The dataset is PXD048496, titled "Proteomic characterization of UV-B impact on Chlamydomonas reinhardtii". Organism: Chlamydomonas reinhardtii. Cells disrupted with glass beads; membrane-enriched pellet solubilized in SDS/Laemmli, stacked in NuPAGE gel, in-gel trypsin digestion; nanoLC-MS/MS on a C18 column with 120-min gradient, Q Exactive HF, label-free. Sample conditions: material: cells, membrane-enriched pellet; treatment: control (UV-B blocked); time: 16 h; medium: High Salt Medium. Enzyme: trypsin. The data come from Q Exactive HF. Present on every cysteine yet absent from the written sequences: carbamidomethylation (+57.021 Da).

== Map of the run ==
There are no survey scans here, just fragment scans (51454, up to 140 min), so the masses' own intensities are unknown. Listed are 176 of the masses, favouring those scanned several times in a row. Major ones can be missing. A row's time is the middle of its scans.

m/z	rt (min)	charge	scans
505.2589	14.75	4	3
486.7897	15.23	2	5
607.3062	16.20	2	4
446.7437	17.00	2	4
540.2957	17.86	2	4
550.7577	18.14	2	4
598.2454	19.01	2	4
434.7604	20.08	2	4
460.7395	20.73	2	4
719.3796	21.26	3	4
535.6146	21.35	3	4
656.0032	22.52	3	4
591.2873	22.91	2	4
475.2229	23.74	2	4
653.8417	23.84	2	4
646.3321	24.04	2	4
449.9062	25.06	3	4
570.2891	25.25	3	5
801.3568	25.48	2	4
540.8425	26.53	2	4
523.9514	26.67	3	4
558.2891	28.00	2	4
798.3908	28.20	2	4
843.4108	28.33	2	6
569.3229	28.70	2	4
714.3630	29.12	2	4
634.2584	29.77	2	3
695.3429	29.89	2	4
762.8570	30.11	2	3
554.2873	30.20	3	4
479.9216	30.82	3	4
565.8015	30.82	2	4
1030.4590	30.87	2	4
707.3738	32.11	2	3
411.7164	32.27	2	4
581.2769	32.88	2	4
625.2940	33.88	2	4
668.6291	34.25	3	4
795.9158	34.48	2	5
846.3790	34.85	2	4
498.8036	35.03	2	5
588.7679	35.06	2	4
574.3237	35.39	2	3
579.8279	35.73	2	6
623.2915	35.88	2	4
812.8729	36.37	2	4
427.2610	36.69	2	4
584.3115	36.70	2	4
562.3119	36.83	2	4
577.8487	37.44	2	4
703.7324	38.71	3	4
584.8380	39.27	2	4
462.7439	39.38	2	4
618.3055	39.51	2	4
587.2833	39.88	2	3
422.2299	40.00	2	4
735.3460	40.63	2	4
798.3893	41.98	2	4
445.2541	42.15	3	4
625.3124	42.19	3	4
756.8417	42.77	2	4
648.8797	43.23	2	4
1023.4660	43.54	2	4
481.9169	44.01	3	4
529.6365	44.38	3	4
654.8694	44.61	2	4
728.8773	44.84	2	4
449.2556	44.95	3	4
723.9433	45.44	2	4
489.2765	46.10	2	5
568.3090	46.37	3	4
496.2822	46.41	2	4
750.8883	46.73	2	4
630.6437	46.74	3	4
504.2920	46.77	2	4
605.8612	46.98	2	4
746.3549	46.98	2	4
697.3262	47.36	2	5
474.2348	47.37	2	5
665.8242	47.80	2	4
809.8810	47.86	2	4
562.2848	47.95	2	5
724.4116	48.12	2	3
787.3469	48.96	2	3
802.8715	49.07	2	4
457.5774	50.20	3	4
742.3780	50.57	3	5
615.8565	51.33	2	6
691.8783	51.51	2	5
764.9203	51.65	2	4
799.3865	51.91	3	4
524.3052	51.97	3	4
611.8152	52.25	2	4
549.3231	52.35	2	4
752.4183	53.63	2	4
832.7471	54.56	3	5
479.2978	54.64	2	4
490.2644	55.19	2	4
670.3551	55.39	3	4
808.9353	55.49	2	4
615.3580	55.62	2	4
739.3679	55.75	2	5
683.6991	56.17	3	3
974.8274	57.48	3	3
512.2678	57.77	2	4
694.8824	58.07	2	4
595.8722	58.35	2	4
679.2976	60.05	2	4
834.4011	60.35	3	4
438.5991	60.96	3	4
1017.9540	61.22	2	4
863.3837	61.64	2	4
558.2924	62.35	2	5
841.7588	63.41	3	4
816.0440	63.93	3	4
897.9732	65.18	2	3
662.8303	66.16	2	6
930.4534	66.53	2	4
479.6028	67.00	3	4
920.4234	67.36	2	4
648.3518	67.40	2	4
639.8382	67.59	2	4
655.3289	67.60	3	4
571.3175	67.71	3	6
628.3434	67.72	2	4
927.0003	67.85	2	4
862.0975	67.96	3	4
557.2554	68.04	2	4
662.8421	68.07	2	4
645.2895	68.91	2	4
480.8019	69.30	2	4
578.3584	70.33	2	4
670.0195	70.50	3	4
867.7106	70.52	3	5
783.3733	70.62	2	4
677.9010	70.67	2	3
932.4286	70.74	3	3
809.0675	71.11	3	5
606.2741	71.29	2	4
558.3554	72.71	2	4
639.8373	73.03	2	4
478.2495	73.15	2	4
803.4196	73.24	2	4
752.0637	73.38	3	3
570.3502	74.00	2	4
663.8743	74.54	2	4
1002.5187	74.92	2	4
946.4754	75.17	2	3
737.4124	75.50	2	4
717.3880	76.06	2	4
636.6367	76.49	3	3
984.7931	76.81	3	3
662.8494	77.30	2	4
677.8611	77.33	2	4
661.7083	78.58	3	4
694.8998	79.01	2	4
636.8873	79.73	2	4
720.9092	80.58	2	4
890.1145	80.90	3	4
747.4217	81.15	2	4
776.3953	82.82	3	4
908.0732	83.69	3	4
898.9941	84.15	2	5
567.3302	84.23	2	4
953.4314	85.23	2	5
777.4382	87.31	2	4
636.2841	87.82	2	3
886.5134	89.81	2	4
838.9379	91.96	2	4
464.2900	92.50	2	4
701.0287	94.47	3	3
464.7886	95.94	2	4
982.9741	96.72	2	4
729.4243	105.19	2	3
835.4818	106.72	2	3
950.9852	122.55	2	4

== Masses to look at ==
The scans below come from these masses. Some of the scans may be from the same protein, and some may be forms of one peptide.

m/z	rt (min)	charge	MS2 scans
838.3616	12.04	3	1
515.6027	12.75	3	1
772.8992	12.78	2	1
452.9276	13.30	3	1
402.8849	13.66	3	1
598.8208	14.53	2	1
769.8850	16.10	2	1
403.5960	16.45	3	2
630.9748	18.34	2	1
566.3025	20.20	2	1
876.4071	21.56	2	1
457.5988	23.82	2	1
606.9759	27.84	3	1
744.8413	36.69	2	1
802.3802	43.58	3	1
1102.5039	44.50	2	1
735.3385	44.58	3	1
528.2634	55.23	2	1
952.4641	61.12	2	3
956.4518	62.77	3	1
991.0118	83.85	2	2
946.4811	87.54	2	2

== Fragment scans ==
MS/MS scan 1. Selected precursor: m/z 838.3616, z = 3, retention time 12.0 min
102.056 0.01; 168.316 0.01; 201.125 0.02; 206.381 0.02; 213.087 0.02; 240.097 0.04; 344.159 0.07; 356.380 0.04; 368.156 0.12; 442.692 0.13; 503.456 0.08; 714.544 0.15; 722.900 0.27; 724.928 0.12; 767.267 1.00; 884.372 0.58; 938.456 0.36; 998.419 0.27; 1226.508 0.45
Potential peptides:
- EQQVTREDEEEAANPDQAEHST	0.60
Source protein: Carboxypeptidase (CHLRE_02g116500v5, A0A2K3E3E4), if the peptide is right
Matched peaks: a1 102.056 | int VT 201.125 | int PD 213.087 | b2-H2O 240.097 | y3 344.159 | b3-H2O 368.156 | y8(2+) 442.692 | y8 884.372 | y9 998.419 | b10-H2O 1226.508

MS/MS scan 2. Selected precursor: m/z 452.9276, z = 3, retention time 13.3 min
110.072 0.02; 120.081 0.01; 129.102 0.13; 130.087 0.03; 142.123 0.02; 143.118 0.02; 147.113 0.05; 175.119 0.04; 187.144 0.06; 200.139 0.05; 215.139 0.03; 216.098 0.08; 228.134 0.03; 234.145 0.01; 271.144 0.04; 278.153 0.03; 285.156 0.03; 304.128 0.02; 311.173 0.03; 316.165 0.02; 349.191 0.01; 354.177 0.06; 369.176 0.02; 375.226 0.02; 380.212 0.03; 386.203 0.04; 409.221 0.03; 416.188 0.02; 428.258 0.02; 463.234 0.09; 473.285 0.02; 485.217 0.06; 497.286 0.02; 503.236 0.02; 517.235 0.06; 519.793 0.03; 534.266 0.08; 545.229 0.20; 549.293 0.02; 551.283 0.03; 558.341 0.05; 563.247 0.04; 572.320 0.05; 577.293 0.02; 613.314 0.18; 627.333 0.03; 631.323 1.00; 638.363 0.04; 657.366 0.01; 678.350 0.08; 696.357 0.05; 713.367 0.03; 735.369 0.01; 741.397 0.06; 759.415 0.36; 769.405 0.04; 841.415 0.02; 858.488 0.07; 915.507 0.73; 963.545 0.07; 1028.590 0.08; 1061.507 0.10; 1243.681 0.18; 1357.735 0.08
Potential peptides:
- ITNIGVKPAGGAMK	0.99
Source protein: Pherophorin-C1 protein (Q3HTK6)
Matched peaks: y1-H2O 129.102 | y1-NH3 130.087 | y1 147.113 | a2 187.144 | int NI-CO 200.139 | b2 215.139 | int TN 216.098 | int NI 228.134 | y2 278.153 | int NIG 285.156 | b3-H2O 311.173 | y7(2+) 316.165 | y3 349.191 | int PAGGA 354.177 | y8(2+) 380.212 | int TNIG 386.203 | y5 463.234 | int PAGGAM 485.217 | y6 534.266 | y7 631.323 | y8 759.415 | y9 858.488 | y10 915.507 | y11 1028.590 | y13 1243.681

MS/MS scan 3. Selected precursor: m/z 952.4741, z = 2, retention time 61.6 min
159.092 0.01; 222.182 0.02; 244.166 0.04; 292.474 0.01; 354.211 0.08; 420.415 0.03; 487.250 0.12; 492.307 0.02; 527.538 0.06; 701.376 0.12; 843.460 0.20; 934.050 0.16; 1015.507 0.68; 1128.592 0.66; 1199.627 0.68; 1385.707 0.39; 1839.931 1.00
Potential peptides:
- [Acetyl]-AATGGVQFLQSSVEDQPK	0.35
Source protein: Uncharacterized protein (CHLRE_02g097227v5, A0A2K3E239), if the peptide is right
Matched peaks: y2 244.166 | y3-H2O 354.211 | y4 487.250 | b10 1015.507

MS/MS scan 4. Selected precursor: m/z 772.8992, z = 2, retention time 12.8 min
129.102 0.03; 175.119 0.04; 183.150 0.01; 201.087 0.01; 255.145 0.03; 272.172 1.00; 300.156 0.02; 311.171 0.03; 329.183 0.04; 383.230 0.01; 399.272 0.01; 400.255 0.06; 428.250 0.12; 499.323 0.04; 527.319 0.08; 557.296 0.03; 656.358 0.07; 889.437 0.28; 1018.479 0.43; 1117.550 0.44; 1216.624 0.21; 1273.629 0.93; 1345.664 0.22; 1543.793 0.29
Potential peptides:
- KAEVVESTSGGLDPR	0.99
Source protein: Cytochrome b6-f complex subunit petO, chloroplastic (PETO, Q9LLC6)
Matched peaks: y1 175.119 | int AE 201.087 | y2-NH3 255.145 | y2 272.172 | int AEV 300.156 | b3-H2O 311.171 | b3 329.183 | a4 400.255 | b4 428.250 | a5 499.323 | b5 527.319 | b6 656.358 | y9 889.437 | y10 1018.479 | y11 1117.550 | y12 1216.624 | b13 1273.629 | y13 1345.664

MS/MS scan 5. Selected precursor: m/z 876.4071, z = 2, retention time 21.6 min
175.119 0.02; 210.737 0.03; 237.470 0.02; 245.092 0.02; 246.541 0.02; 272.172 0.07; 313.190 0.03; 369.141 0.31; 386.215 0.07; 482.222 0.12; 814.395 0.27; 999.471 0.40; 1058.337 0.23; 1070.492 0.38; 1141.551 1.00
Potential peptides:
- [Gln->pyro-Glu]-QEQLEAAGQSGFHNPR	0.99
Source protein: Uncharacterized protein (CHLRE_03g148300v5, A0A2K3DVI2)
Matched peaks: y1 175.119 | y2 272.172 | b3 369.141 | y3 386.215 | b4 482.222 | y7 814.395 | y9 999.471 | y11 1141.551

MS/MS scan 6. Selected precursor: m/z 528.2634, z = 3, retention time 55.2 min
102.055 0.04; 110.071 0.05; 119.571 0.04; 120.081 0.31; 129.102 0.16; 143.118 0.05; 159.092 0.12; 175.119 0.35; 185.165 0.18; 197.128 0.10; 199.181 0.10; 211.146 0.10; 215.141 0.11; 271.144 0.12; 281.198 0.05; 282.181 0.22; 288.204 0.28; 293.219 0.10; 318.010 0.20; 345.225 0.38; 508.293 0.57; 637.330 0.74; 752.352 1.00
Potential peptides:
- TGDQLTTLDEYIGR picked at isotope +1	0.90
Source protein: Heat shock protein 90B (HSP90B, A0A220IUF1)
Matched peaks: imm. E 102.055 | y1 175.119 | int LT-H2O 197.128 | int LT 215.141 | y3 345.225 | y4 508.293 | y5 637.330 | y6 752.352

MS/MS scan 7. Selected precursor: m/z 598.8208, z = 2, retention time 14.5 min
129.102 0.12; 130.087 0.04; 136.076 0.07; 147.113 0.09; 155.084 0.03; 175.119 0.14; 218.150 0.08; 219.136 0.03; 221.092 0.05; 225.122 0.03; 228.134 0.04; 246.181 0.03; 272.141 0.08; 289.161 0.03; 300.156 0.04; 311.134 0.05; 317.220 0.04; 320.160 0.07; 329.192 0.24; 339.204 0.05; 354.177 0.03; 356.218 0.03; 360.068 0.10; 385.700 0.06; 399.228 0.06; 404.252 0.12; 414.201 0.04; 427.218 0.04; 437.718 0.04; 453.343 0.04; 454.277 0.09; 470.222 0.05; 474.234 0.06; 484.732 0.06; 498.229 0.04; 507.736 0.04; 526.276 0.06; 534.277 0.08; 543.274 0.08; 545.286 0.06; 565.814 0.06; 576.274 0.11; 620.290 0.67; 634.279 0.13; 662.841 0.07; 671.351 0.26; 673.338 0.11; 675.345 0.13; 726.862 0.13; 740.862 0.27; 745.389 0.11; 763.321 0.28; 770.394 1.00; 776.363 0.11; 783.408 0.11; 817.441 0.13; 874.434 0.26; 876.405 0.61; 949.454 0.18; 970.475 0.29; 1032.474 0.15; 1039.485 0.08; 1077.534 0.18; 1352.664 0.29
Potential peptides:
- LLEAPGAAAGGGGR	0.99
Source protein: Uncharacterized protein (CHLRE_03g148300v5, A0A2K3DVI2)
Matched peaks: y1 175.119 | y3 289.161 | b3 356.218 | y10(2+) 385.700 | y6 474.234 | y7 545.286 | y9 673.338 | y10 770.394 | y12 970.475

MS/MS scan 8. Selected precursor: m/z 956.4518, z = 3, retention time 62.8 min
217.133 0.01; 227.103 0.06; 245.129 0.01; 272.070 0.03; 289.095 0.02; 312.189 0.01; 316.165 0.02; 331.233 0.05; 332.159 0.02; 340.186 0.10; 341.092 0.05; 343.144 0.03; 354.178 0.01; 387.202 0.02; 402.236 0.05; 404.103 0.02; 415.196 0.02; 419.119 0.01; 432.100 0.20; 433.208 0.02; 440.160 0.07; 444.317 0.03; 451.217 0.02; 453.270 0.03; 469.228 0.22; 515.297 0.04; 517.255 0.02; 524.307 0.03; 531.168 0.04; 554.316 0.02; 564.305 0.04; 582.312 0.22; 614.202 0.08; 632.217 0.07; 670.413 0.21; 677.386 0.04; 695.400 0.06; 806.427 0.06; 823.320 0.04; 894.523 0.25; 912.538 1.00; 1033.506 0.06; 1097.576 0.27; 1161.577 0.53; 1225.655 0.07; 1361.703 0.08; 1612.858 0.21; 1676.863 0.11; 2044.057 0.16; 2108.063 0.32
Potential peptides:
- CQ[Ammonia-loss]CVTQPFSTPFAAKPVVTTM[Oxidation]DGPTK	0.40
Source protein: Pherophorin-C1 protein (Q3HTK6), if the peptide is right
Matched peaks: b2 272.070 | int PFA 316.165 | int PFS 332.159 | int PFAA 387.202 | y4 402.236 | a3 404.103 | b3 432.100 | int PFST 433.208 | int PFAAK 515.297 | y5 517.255 | b4 531.168 | b5-H2O 614.202 | b5 632.217 | y11-CH4SO 1097.576 | y11 1161.577 | y20 2108.063

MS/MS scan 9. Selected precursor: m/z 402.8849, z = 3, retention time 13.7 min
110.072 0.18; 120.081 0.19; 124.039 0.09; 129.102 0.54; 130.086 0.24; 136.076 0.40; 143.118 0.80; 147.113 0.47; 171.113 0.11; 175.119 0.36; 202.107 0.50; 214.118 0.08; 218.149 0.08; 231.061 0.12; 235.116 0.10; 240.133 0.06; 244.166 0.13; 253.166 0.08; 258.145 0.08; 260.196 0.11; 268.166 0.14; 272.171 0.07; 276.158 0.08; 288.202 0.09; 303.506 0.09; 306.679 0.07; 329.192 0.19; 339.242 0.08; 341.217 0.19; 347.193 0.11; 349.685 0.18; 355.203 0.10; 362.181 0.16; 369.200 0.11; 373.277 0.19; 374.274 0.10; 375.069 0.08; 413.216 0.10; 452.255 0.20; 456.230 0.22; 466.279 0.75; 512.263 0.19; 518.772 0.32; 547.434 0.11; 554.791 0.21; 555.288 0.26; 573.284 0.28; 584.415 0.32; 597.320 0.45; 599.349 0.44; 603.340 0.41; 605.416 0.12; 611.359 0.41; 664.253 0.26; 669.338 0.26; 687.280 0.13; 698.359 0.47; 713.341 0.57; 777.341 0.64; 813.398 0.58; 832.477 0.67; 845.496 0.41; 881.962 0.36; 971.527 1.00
Potential peptides:
- GIGM[Oxidation]TKDDLIK	0.99
Source protein: Heat shock protein 90B (HSP90B, A0A220IUF1)
Matched peaks: y1-H2O 129.102 | y1-NH3 130.086 | a2 143.118 | y1 147.113 | b2 171.113 | y2 260.196 | y3 373.277 | y9(2+) 518.772 | y5 603.340 | y7 832.477

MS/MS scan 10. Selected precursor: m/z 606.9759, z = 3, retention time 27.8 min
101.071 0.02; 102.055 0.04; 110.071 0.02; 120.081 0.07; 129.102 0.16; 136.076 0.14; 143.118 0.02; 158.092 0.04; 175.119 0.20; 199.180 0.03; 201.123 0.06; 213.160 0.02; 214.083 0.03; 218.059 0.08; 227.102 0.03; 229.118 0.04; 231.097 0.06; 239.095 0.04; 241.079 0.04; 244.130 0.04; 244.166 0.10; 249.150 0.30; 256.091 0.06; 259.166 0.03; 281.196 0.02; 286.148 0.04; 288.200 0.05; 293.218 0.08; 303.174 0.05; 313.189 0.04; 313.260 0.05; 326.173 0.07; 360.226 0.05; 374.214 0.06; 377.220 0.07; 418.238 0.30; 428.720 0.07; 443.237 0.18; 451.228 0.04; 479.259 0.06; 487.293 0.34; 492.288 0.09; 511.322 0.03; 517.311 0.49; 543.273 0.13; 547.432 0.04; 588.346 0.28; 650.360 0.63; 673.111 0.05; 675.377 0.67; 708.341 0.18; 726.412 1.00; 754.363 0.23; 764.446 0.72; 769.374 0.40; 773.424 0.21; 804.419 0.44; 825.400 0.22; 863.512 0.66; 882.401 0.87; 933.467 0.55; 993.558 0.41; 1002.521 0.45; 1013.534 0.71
Potential peptides:
- LAAATEETVEESAVATAR	0.90
Source protein: Heat shock protein 90B (HSP90B, A0A220IUF1)
Matched peaks: imm. E 102.055 | y1-NH3 158.092 | y1 175.119 | int AAT 244.130 | y4 418.238 | y5 517.311 | y6 588.346 | y7 675.377 | b8-H2O 769.374 | y8 804.419 | y9 933.467

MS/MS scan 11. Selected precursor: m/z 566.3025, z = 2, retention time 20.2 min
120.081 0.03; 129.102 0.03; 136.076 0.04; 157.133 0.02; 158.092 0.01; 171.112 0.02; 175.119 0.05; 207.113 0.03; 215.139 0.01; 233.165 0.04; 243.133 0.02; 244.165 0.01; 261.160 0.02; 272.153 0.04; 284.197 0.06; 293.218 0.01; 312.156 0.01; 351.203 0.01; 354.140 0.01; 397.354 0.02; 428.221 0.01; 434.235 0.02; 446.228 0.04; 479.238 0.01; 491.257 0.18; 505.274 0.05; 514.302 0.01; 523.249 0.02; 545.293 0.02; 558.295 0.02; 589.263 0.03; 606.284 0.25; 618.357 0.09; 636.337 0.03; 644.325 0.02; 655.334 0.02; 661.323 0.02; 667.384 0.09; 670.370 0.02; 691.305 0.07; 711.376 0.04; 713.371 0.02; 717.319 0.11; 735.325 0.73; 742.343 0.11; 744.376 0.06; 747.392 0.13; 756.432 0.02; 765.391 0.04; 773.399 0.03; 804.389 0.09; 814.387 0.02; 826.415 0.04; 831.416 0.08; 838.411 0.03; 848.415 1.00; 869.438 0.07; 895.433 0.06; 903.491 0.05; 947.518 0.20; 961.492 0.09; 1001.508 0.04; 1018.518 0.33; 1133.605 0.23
Potential peptides:
- LGIIEDTTNR	0.99
Source protein: Heat shock protein 90B (HSP90B, A0A220IUF1)
Matched peaks: y1-NH3 158.092 | b2 171.112 | y1 175.119 | int IE-CO 215.139 | int IE 243.133 | b3 284.197 | y4 491.257 | y5-NH3 589.263 | y5 606.284 | y6-H2O 717.319 | y6 735.325 | y7 848.415 | y8 961.492 | y9 1018.518

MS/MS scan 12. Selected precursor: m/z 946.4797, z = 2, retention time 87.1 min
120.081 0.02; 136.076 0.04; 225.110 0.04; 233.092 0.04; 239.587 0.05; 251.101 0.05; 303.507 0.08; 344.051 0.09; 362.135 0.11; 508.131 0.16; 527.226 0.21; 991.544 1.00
Potential peptides:
- YSEFINFPIYLQTEK	0.60
Source protein: Heat shock protein 90B (HSP90B, A0A220IUF1), if the peptide is right
Matched peaks: imm. F 120.081 | imm. Y 136.076 | b2-H2O 233.092 | b2 251.101 | b3-H2O 362.135 | y8 991.544

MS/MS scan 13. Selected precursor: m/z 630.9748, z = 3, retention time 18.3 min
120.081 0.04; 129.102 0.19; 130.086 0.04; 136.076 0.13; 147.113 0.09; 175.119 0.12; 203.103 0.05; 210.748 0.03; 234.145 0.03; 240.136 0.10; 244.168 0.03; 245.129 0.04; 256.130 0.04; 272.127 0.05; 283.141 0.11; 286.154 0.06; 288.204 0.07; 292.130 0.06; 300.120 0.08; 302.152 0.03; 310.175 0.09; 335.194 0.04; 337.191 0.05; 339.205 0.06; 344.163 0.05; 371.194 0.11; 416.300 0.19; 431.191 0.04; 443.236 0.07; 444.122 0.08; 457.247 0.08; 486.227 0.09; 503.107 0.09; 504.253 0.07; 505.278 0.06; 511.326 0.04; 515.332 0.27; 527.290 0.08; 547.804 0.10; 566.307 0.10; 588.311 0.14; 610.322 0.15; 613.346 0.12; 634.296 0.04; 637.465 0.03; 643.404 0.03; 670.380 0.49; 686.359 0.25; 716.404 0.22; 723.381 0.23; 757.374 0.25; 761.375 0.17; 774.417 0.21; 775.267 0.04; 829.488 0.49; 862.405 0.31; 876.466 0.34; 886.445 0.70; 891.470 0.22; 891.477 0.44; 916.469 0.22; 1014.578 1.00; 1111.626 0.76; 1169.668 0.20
Potential peptides:
- KPSDVTEEEYQKFYK	0.90
Source protein: Heat shock protein 90B (HSP90B, A0A220IUF1)
Matched peaks: imm. F 120.081 | y1-H2O 129.102 | y1-NH3 130.086 | imm. Y 136.076 | y1 147.113 | y2 310.175 | y3 457.247 | b5 527.290 | b6-H2O 610.322 | b7 757.374 | y6 876.466
Another precursor seems to contribute: FPGQLNADLRK (2+, m/z 629.85): b2 245.129 | b3 302.152 | y3 416.300 | y6 716.404 | y7 829.488 | y9 1014.578 | y10 1111.626

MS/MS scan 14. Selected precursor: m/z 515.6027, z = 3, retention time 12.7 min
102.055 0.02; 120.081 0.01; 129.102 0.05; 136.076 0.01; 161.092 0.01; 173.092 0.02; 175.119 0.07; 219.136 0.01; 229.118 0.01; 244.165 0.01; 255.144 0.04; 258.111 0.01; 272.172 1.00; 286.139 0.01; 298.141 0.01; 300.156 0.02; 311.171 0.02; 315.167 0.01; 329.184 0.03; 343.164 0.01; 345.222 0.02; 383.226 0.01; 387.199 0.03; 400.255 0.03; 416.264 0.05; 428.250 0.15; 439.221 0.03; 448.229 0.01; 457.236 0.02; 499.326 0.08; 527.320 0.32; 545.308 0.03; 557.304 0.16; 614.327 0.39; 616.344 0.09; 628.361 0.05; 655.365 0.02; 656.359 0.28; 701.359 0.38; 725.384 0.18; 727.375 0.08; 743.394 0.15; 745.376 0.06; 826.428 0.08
Same neutral mass as scan 4, in a different charge state and at about the same time. Recurring here: scan 4's b3, b4, b5, b6, y1 and y2.
Potential peptides:
- KAEVVESTSGGLDPR	0.99
Source protein: Cytochrome b6-f complex subunit petO, chloroplastic (PETO, Q9LLC6)
Matched peaks: imm. E 102.055 | y1 175.119 | int EV 229.118 | y2-NH3 255.144 | y2 272.172 | int GLD 286.139 | int AEV 300.156 | b3-H2O 311.171 | int SGGL 315.167 | b3 329.184 | int GGLD 343.164 | y3 387.199 | a4 400.255 | b4 428.250 | b9-H2O(2+) 457.236 | a5 499.326 | b5 527.320 | y5 557.304 | y6 614.327 | b6 656.359 | y7 701.359 | b7-H2O 725.384 | b7 743.394 | b8-H2O 826.428

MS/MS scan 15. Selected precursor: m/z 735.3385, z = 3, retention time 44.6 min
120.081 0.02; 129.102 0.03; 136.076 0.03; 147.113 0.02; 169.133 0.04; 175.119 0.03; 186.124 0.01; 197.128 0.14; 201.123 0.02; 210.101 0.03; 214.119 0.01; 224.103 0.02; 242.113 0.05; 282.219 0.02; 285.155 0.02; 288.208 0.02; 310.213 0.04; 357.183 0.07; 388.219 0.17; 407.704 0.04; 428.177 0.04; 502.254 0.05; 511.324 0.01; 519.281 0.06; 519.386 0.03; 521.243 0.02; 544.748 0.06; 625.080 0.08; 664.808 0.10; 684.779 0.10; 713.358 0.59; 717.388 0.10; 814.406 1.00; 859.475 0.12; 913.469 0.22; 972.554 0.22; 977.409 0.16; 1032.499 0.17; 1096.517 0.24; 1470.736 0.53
Potential peptides:
- GTTAYCFETM[Oxidation]LVTPNNPGSK	0.90
Source protein: Pherophorin-C1 protein (Q3HTK6)
Matched peaks: imm. F 120.081 | y1-H2O 129.102 | imm. Y 136.076 | y1 147.113 | int VT 201.123 | b3-H2O 242.113 | y7(2+) 357.183 | y4 388.219 | y8(2+) 407.704 | y7 713.358 | y8 814.406 | y9 913.469

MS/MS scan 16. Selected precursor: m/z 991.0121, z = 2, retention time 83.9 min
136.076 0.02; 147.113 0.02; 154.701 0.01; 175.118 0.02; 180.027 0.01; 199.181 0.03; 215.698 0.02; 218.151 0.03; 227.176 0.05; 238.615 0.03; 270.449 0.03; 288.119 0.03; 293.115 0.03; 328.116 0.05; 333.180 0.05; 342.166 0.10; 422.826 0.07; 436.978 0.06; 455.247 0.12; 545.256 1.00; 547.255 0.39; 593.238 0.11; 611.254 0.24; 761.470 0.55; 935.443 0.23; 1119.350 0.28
Potential peptides:
- LLYETALLESGFVPDDAK	0.90
Source protein: Heat shock protein 90B (HSP90B, A0A220IUF1)
Matched peaks: imm. Y 136.076 | y1 147.113 | a2 199.181 | y2 218.151 | b2 227.176 | int YE 293.115 | int PDD 328.116 | y3 333.180 | y5 545.256 | y9 935.443

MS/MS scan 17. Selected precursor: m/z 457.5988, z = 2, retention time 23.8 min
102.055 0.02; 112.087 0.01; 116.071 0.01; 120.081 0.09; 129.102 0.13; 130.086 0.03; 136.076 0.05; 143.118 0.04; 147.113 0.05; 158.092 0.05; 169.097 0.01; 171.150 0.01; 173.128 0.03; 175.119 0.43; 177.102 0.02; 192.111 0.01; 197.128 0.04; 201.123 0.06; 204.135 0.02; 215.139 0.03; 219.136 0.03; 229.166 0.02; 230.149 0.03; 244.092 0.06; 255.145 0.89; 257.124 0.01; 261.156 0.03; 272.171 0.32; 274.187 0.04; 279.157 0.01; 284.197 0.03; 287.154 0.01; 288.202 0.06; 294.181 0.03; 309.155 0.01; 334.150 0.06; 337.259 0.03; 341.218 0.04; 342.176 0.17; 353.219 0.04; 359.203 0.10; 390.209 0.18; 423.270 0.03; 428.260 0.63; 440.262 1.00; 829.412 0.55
Potential peptides: none found

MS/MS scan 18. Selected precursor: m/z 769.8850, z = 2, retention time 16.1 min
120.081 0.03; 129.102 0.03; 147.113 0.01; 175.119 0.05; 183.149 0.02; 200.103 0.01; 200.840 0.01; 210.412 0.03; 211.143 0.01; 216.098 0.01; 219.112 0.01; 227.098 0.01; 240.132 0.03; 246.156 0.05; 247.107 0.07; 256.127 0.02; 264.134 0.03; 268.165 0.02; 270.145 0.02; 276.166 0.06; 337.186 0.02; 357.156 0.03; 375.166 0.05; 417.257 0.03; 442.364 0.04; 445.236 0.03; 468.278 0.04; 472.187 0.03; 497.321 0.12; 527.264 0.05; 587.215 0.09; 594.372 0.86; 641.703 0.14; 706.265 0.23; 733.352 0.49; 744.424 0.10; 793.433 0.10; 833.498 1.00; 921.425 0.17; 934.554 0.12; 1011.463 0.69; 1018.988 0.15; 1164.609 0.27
Potential peptides:
- [Formyl]-AFQDDTPAAPPPKR	0.85
Source protein: Cytochrome b6-f complex subunit petO, chloroplastic (PETO, Q9LLC6)
Matched peaks: imm. F 120.081 | y1 175.119 | a2 219.112 | b2 247.107 | int TPA 270.145 | int PAAP 337.186 | b3-H2O 357.156 | b3 375.166 | y8(2+) 417.257 | b4-H2O 472.187 | y4 497.321 | b5-H2O 587.215 | y5 594.372 | b6 706.265 | y8 833.498 | y9 934.554 | y11 1164.609

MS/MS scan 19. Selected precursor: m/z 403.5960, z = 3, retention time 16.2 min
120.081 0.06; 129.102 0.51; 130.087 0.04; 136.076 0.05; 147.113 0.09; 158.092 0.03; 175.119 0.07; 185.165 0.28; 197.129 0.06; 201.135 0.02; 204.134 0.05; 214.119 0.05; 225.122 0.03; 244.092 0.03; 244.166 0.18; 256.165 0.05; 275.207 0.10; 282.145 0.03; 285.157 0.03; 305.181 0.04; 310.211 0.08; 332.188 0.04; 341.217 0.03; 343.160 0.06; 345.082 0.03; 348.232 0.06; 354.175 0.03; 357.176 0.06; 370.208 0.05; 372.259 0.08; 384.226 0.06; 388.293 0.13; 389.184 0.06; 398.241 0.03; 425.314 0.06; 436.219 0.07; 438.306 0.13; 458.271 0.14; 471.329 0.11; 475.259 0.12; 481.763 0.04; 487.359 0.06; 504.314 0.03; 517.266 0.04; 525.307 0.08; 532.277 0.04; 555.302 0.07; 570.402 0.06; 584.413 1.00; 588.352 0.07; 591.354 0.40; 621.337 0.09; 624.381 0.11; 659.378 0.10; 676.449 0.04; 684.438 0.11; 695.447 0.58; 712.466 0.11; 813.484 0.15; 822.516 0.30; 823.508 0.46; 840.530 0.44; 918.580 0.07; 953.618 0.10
Potential peptides:
- GVVLQQPVLKK	0.99
Source protein: Cytochrome b6-f complex subunit petO, chloroplastic (PETO, Q9LLC6)
Matched peaks: a2 129.102 | y1-NH3 130.087 | y1 147.113 | int PV 197.129 | b3 256.165 | y2 275.207 | int PVL 310.211 | int VLQ 341.217 | int QQP 354.175 | int LQQ 370.208 | y3 388.293 | int PVLK 438.306 | y4 487.359 | y5 584.413 | y6-NH3 695.447 | y6 712.466 | y7-NH3 823.508 | y7 840.530 | y8 953.618

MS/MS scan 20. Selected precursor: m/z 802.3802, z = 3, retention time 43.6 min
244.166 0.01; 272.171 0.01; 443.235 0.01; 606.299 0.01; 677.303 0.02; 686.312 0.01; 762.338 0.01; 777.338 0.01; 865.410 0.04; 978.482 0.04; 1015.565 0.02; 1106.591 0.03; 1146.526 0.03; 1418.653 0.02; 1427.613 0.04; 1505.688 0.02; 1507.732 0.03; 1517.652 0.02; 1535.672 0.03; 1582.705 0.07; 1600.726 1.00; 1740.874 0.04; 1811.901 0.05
Potential peptides:
- DSNNYAGYEATLKSENGVTFPK	0.60
Source protein: Cytochrome b6-f complex subunit petO, chloroplastic (PETO, Q9LLC6), if the peptide is right
Matched peaks: y2 244.166 | y9 978.482 | y10 1106.591 | y16 1740.874 | y17 1811.901

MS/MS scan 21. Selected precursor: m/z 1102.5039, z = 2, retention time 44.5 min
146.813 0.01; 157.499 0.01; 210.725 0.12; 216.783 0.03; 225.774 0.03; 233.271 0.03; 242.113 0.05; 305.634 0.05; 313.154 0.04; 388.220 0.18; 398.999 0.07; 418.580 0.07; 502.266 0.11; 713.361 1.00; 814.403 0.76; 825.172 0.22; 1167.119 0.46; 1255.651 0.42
The same neutral mass as scan 15, at another charge and at about the same time. Shared peaks include that scan's y4, y7 and y8.
Potential peptides:
- GTTAYCFETM[Oxidation]LVTPNNPGSK	0.60
Source protein: Pherophorin-C1 protein (Q3HTK6), if the peptide is right
Matched peaks: b3-H2O 242.113 | b4-H2O 313.154 | y4 388.220 | y5 502.266 | y7 713.361 | y8 814.403

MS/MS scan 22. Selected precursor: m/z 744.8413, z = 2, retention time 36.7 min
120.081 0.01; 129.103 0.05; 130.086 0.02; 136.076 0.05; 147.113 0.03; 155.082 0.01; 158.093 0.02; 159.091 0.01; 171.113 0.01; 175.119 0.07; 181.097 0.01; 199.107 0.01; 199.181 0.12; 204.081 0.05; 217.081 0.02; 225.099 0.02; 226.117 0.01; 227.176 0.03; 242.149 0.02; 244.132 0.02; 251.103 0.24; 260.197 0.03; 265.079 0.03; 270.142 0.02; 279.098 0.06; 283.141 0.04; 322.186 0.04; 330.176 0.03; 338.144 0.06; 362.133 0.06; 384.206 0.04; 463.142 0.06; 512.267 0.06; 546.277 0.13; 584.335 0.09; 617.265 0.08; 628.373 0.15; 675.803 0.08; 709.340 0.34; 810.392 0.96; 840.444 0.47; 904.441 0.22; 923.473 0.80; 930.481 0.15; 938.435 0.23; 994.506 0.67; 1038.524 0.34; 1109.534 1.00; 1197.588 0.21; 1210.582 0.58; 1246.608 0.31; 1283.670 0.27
Potential peptides:
- DYTDALTYSHFR	0.99
Source protein: Heat shock protein 90B (HSP90B, A0A220IUF1)
Matched peaks: imm. F 120.081 | imm. Y 136.076 | y1-NH3 158.093 | y1 175.119 | int TD 217.081 | int SH 225.099 | a2 251.103 | b2 279.098 | y2 322.186 | b3-H2O 362.133 | y4 546.277 | y5 709.340 | y6 810.392 | y7 923.473 | y8 994.506 | y9 1109.534 | y10 1210.582

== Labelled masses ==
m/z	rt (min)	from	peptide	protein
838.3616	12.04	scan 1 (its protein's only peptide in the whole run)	EQQVTREDEEEAANPDQAEHST (uncertain)	Carboxypeptidase (A0A2K3E3E4), if the peptide is right (rests on one peptide)
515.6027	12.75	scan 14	KAEVVESTSGGLDPR	PETO
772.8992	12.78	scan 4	KAEVVESTSGGLDPR	PETO
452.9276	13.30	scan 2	ITNIGVKPAGGAMK	Pherophorin-C1 protein (Q3HTK6)
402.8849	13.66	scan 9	GIGM[Oxidation]TKDDLIK	HSP90B
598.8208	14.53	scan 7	LLEAPGAAAGGGGR	Uncharacterized protein (A0A2K3DVI2)
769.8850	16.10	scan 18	[Formyl]-AFQDDTPAAPPPKR	PETO
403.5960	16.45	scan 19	GVVLQQPVLKK	PETO
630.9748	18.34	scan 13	KPSDVTEEEYQKFYK	HSP90B
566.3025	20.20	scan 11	LGIIEDTTNR	HSP90B
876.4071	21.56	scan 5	[Gln->pyro-Glu]-QEQLEAAGQSGFHNPR	Uncharacterized protein (A0A2K3DVI2)
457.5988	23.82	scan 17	unknown	-
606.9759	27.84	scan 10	LAAATEETVEESAVATAR	HSP90B
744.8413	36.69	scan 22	DYTDALTYSHFR	HSP90B
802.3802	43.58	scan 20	DSNNYAGYEATLKSENGVTFPK (uncertain)	PETO, if the peptide is right
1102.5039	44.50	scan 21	GTTAYCFETM[Oxidation]LVTPNNPGSK (uncertain)	Pherophorin-C1 protein (Q3HTK6), if the peptide is right
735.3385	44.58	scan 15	GTTAYCFETM[Oxidation]LVTPNNPGSK	Pherophorin-C1 protein (Q3HTK6)
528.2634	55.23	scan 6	TGDQLTTLDEYIGR picked at isotope +1	HSP90B
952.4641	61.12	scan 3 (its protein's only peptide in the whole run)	[Acetyl]-AATGGVQFLQSSVEDQPK (only a guess)	Uncharacterized protein (A0A2K3E239), if the peptide is right (rests on one peptide)
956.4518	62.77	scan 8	CQ[Ammonia-loss]CVTQPFSTPFAAKPVVTTM[Oxidation]DGPTK (only a guess)	Pherophorin-C1 protein (Q3HTK6), if the peptide is right
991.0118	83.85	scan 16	LLYETALLESGFVPDDAK	HSP90B
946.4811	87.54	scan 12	YSEFINFPIYLQTEK (uncertain)	HSP90B, if the peptide is right

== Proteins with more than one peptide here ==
- Scans 2 and 15: 2 peptides of Pherophorin-C1 protein (Q3HTK6). These scans cover residues 612-631 and 653-666 of its 738 residues. Scans 8 and 21 may belong here too.
- Scans 4, 14, 18 and 19: 3 peptides of Cytochrome b6-f complex subunit petO, chloroplastic (PETO, Q9LLC6). These scans cover residues 52-76 and 101-115 of its 198 residues. Scan 20 may belong here too.
- Scans 5 and 7: 2 peptides of Uncharacterized protein (CHLRE_03g148300v5, A0A2K3DVI2). These scans cover residues 419-432 and 813-828 of its 960 residues.
- Scans 6, 9, 10, 11, 13, 16 and 22: 7 peptides of Heat shock protein 90B (HSP90B, A0A220IUF1). These scans cover residues 149-159, 349-363, 368-379, 519-528, 542-555 and 723-758 of its 819 residues. Scan 12 may belong here too.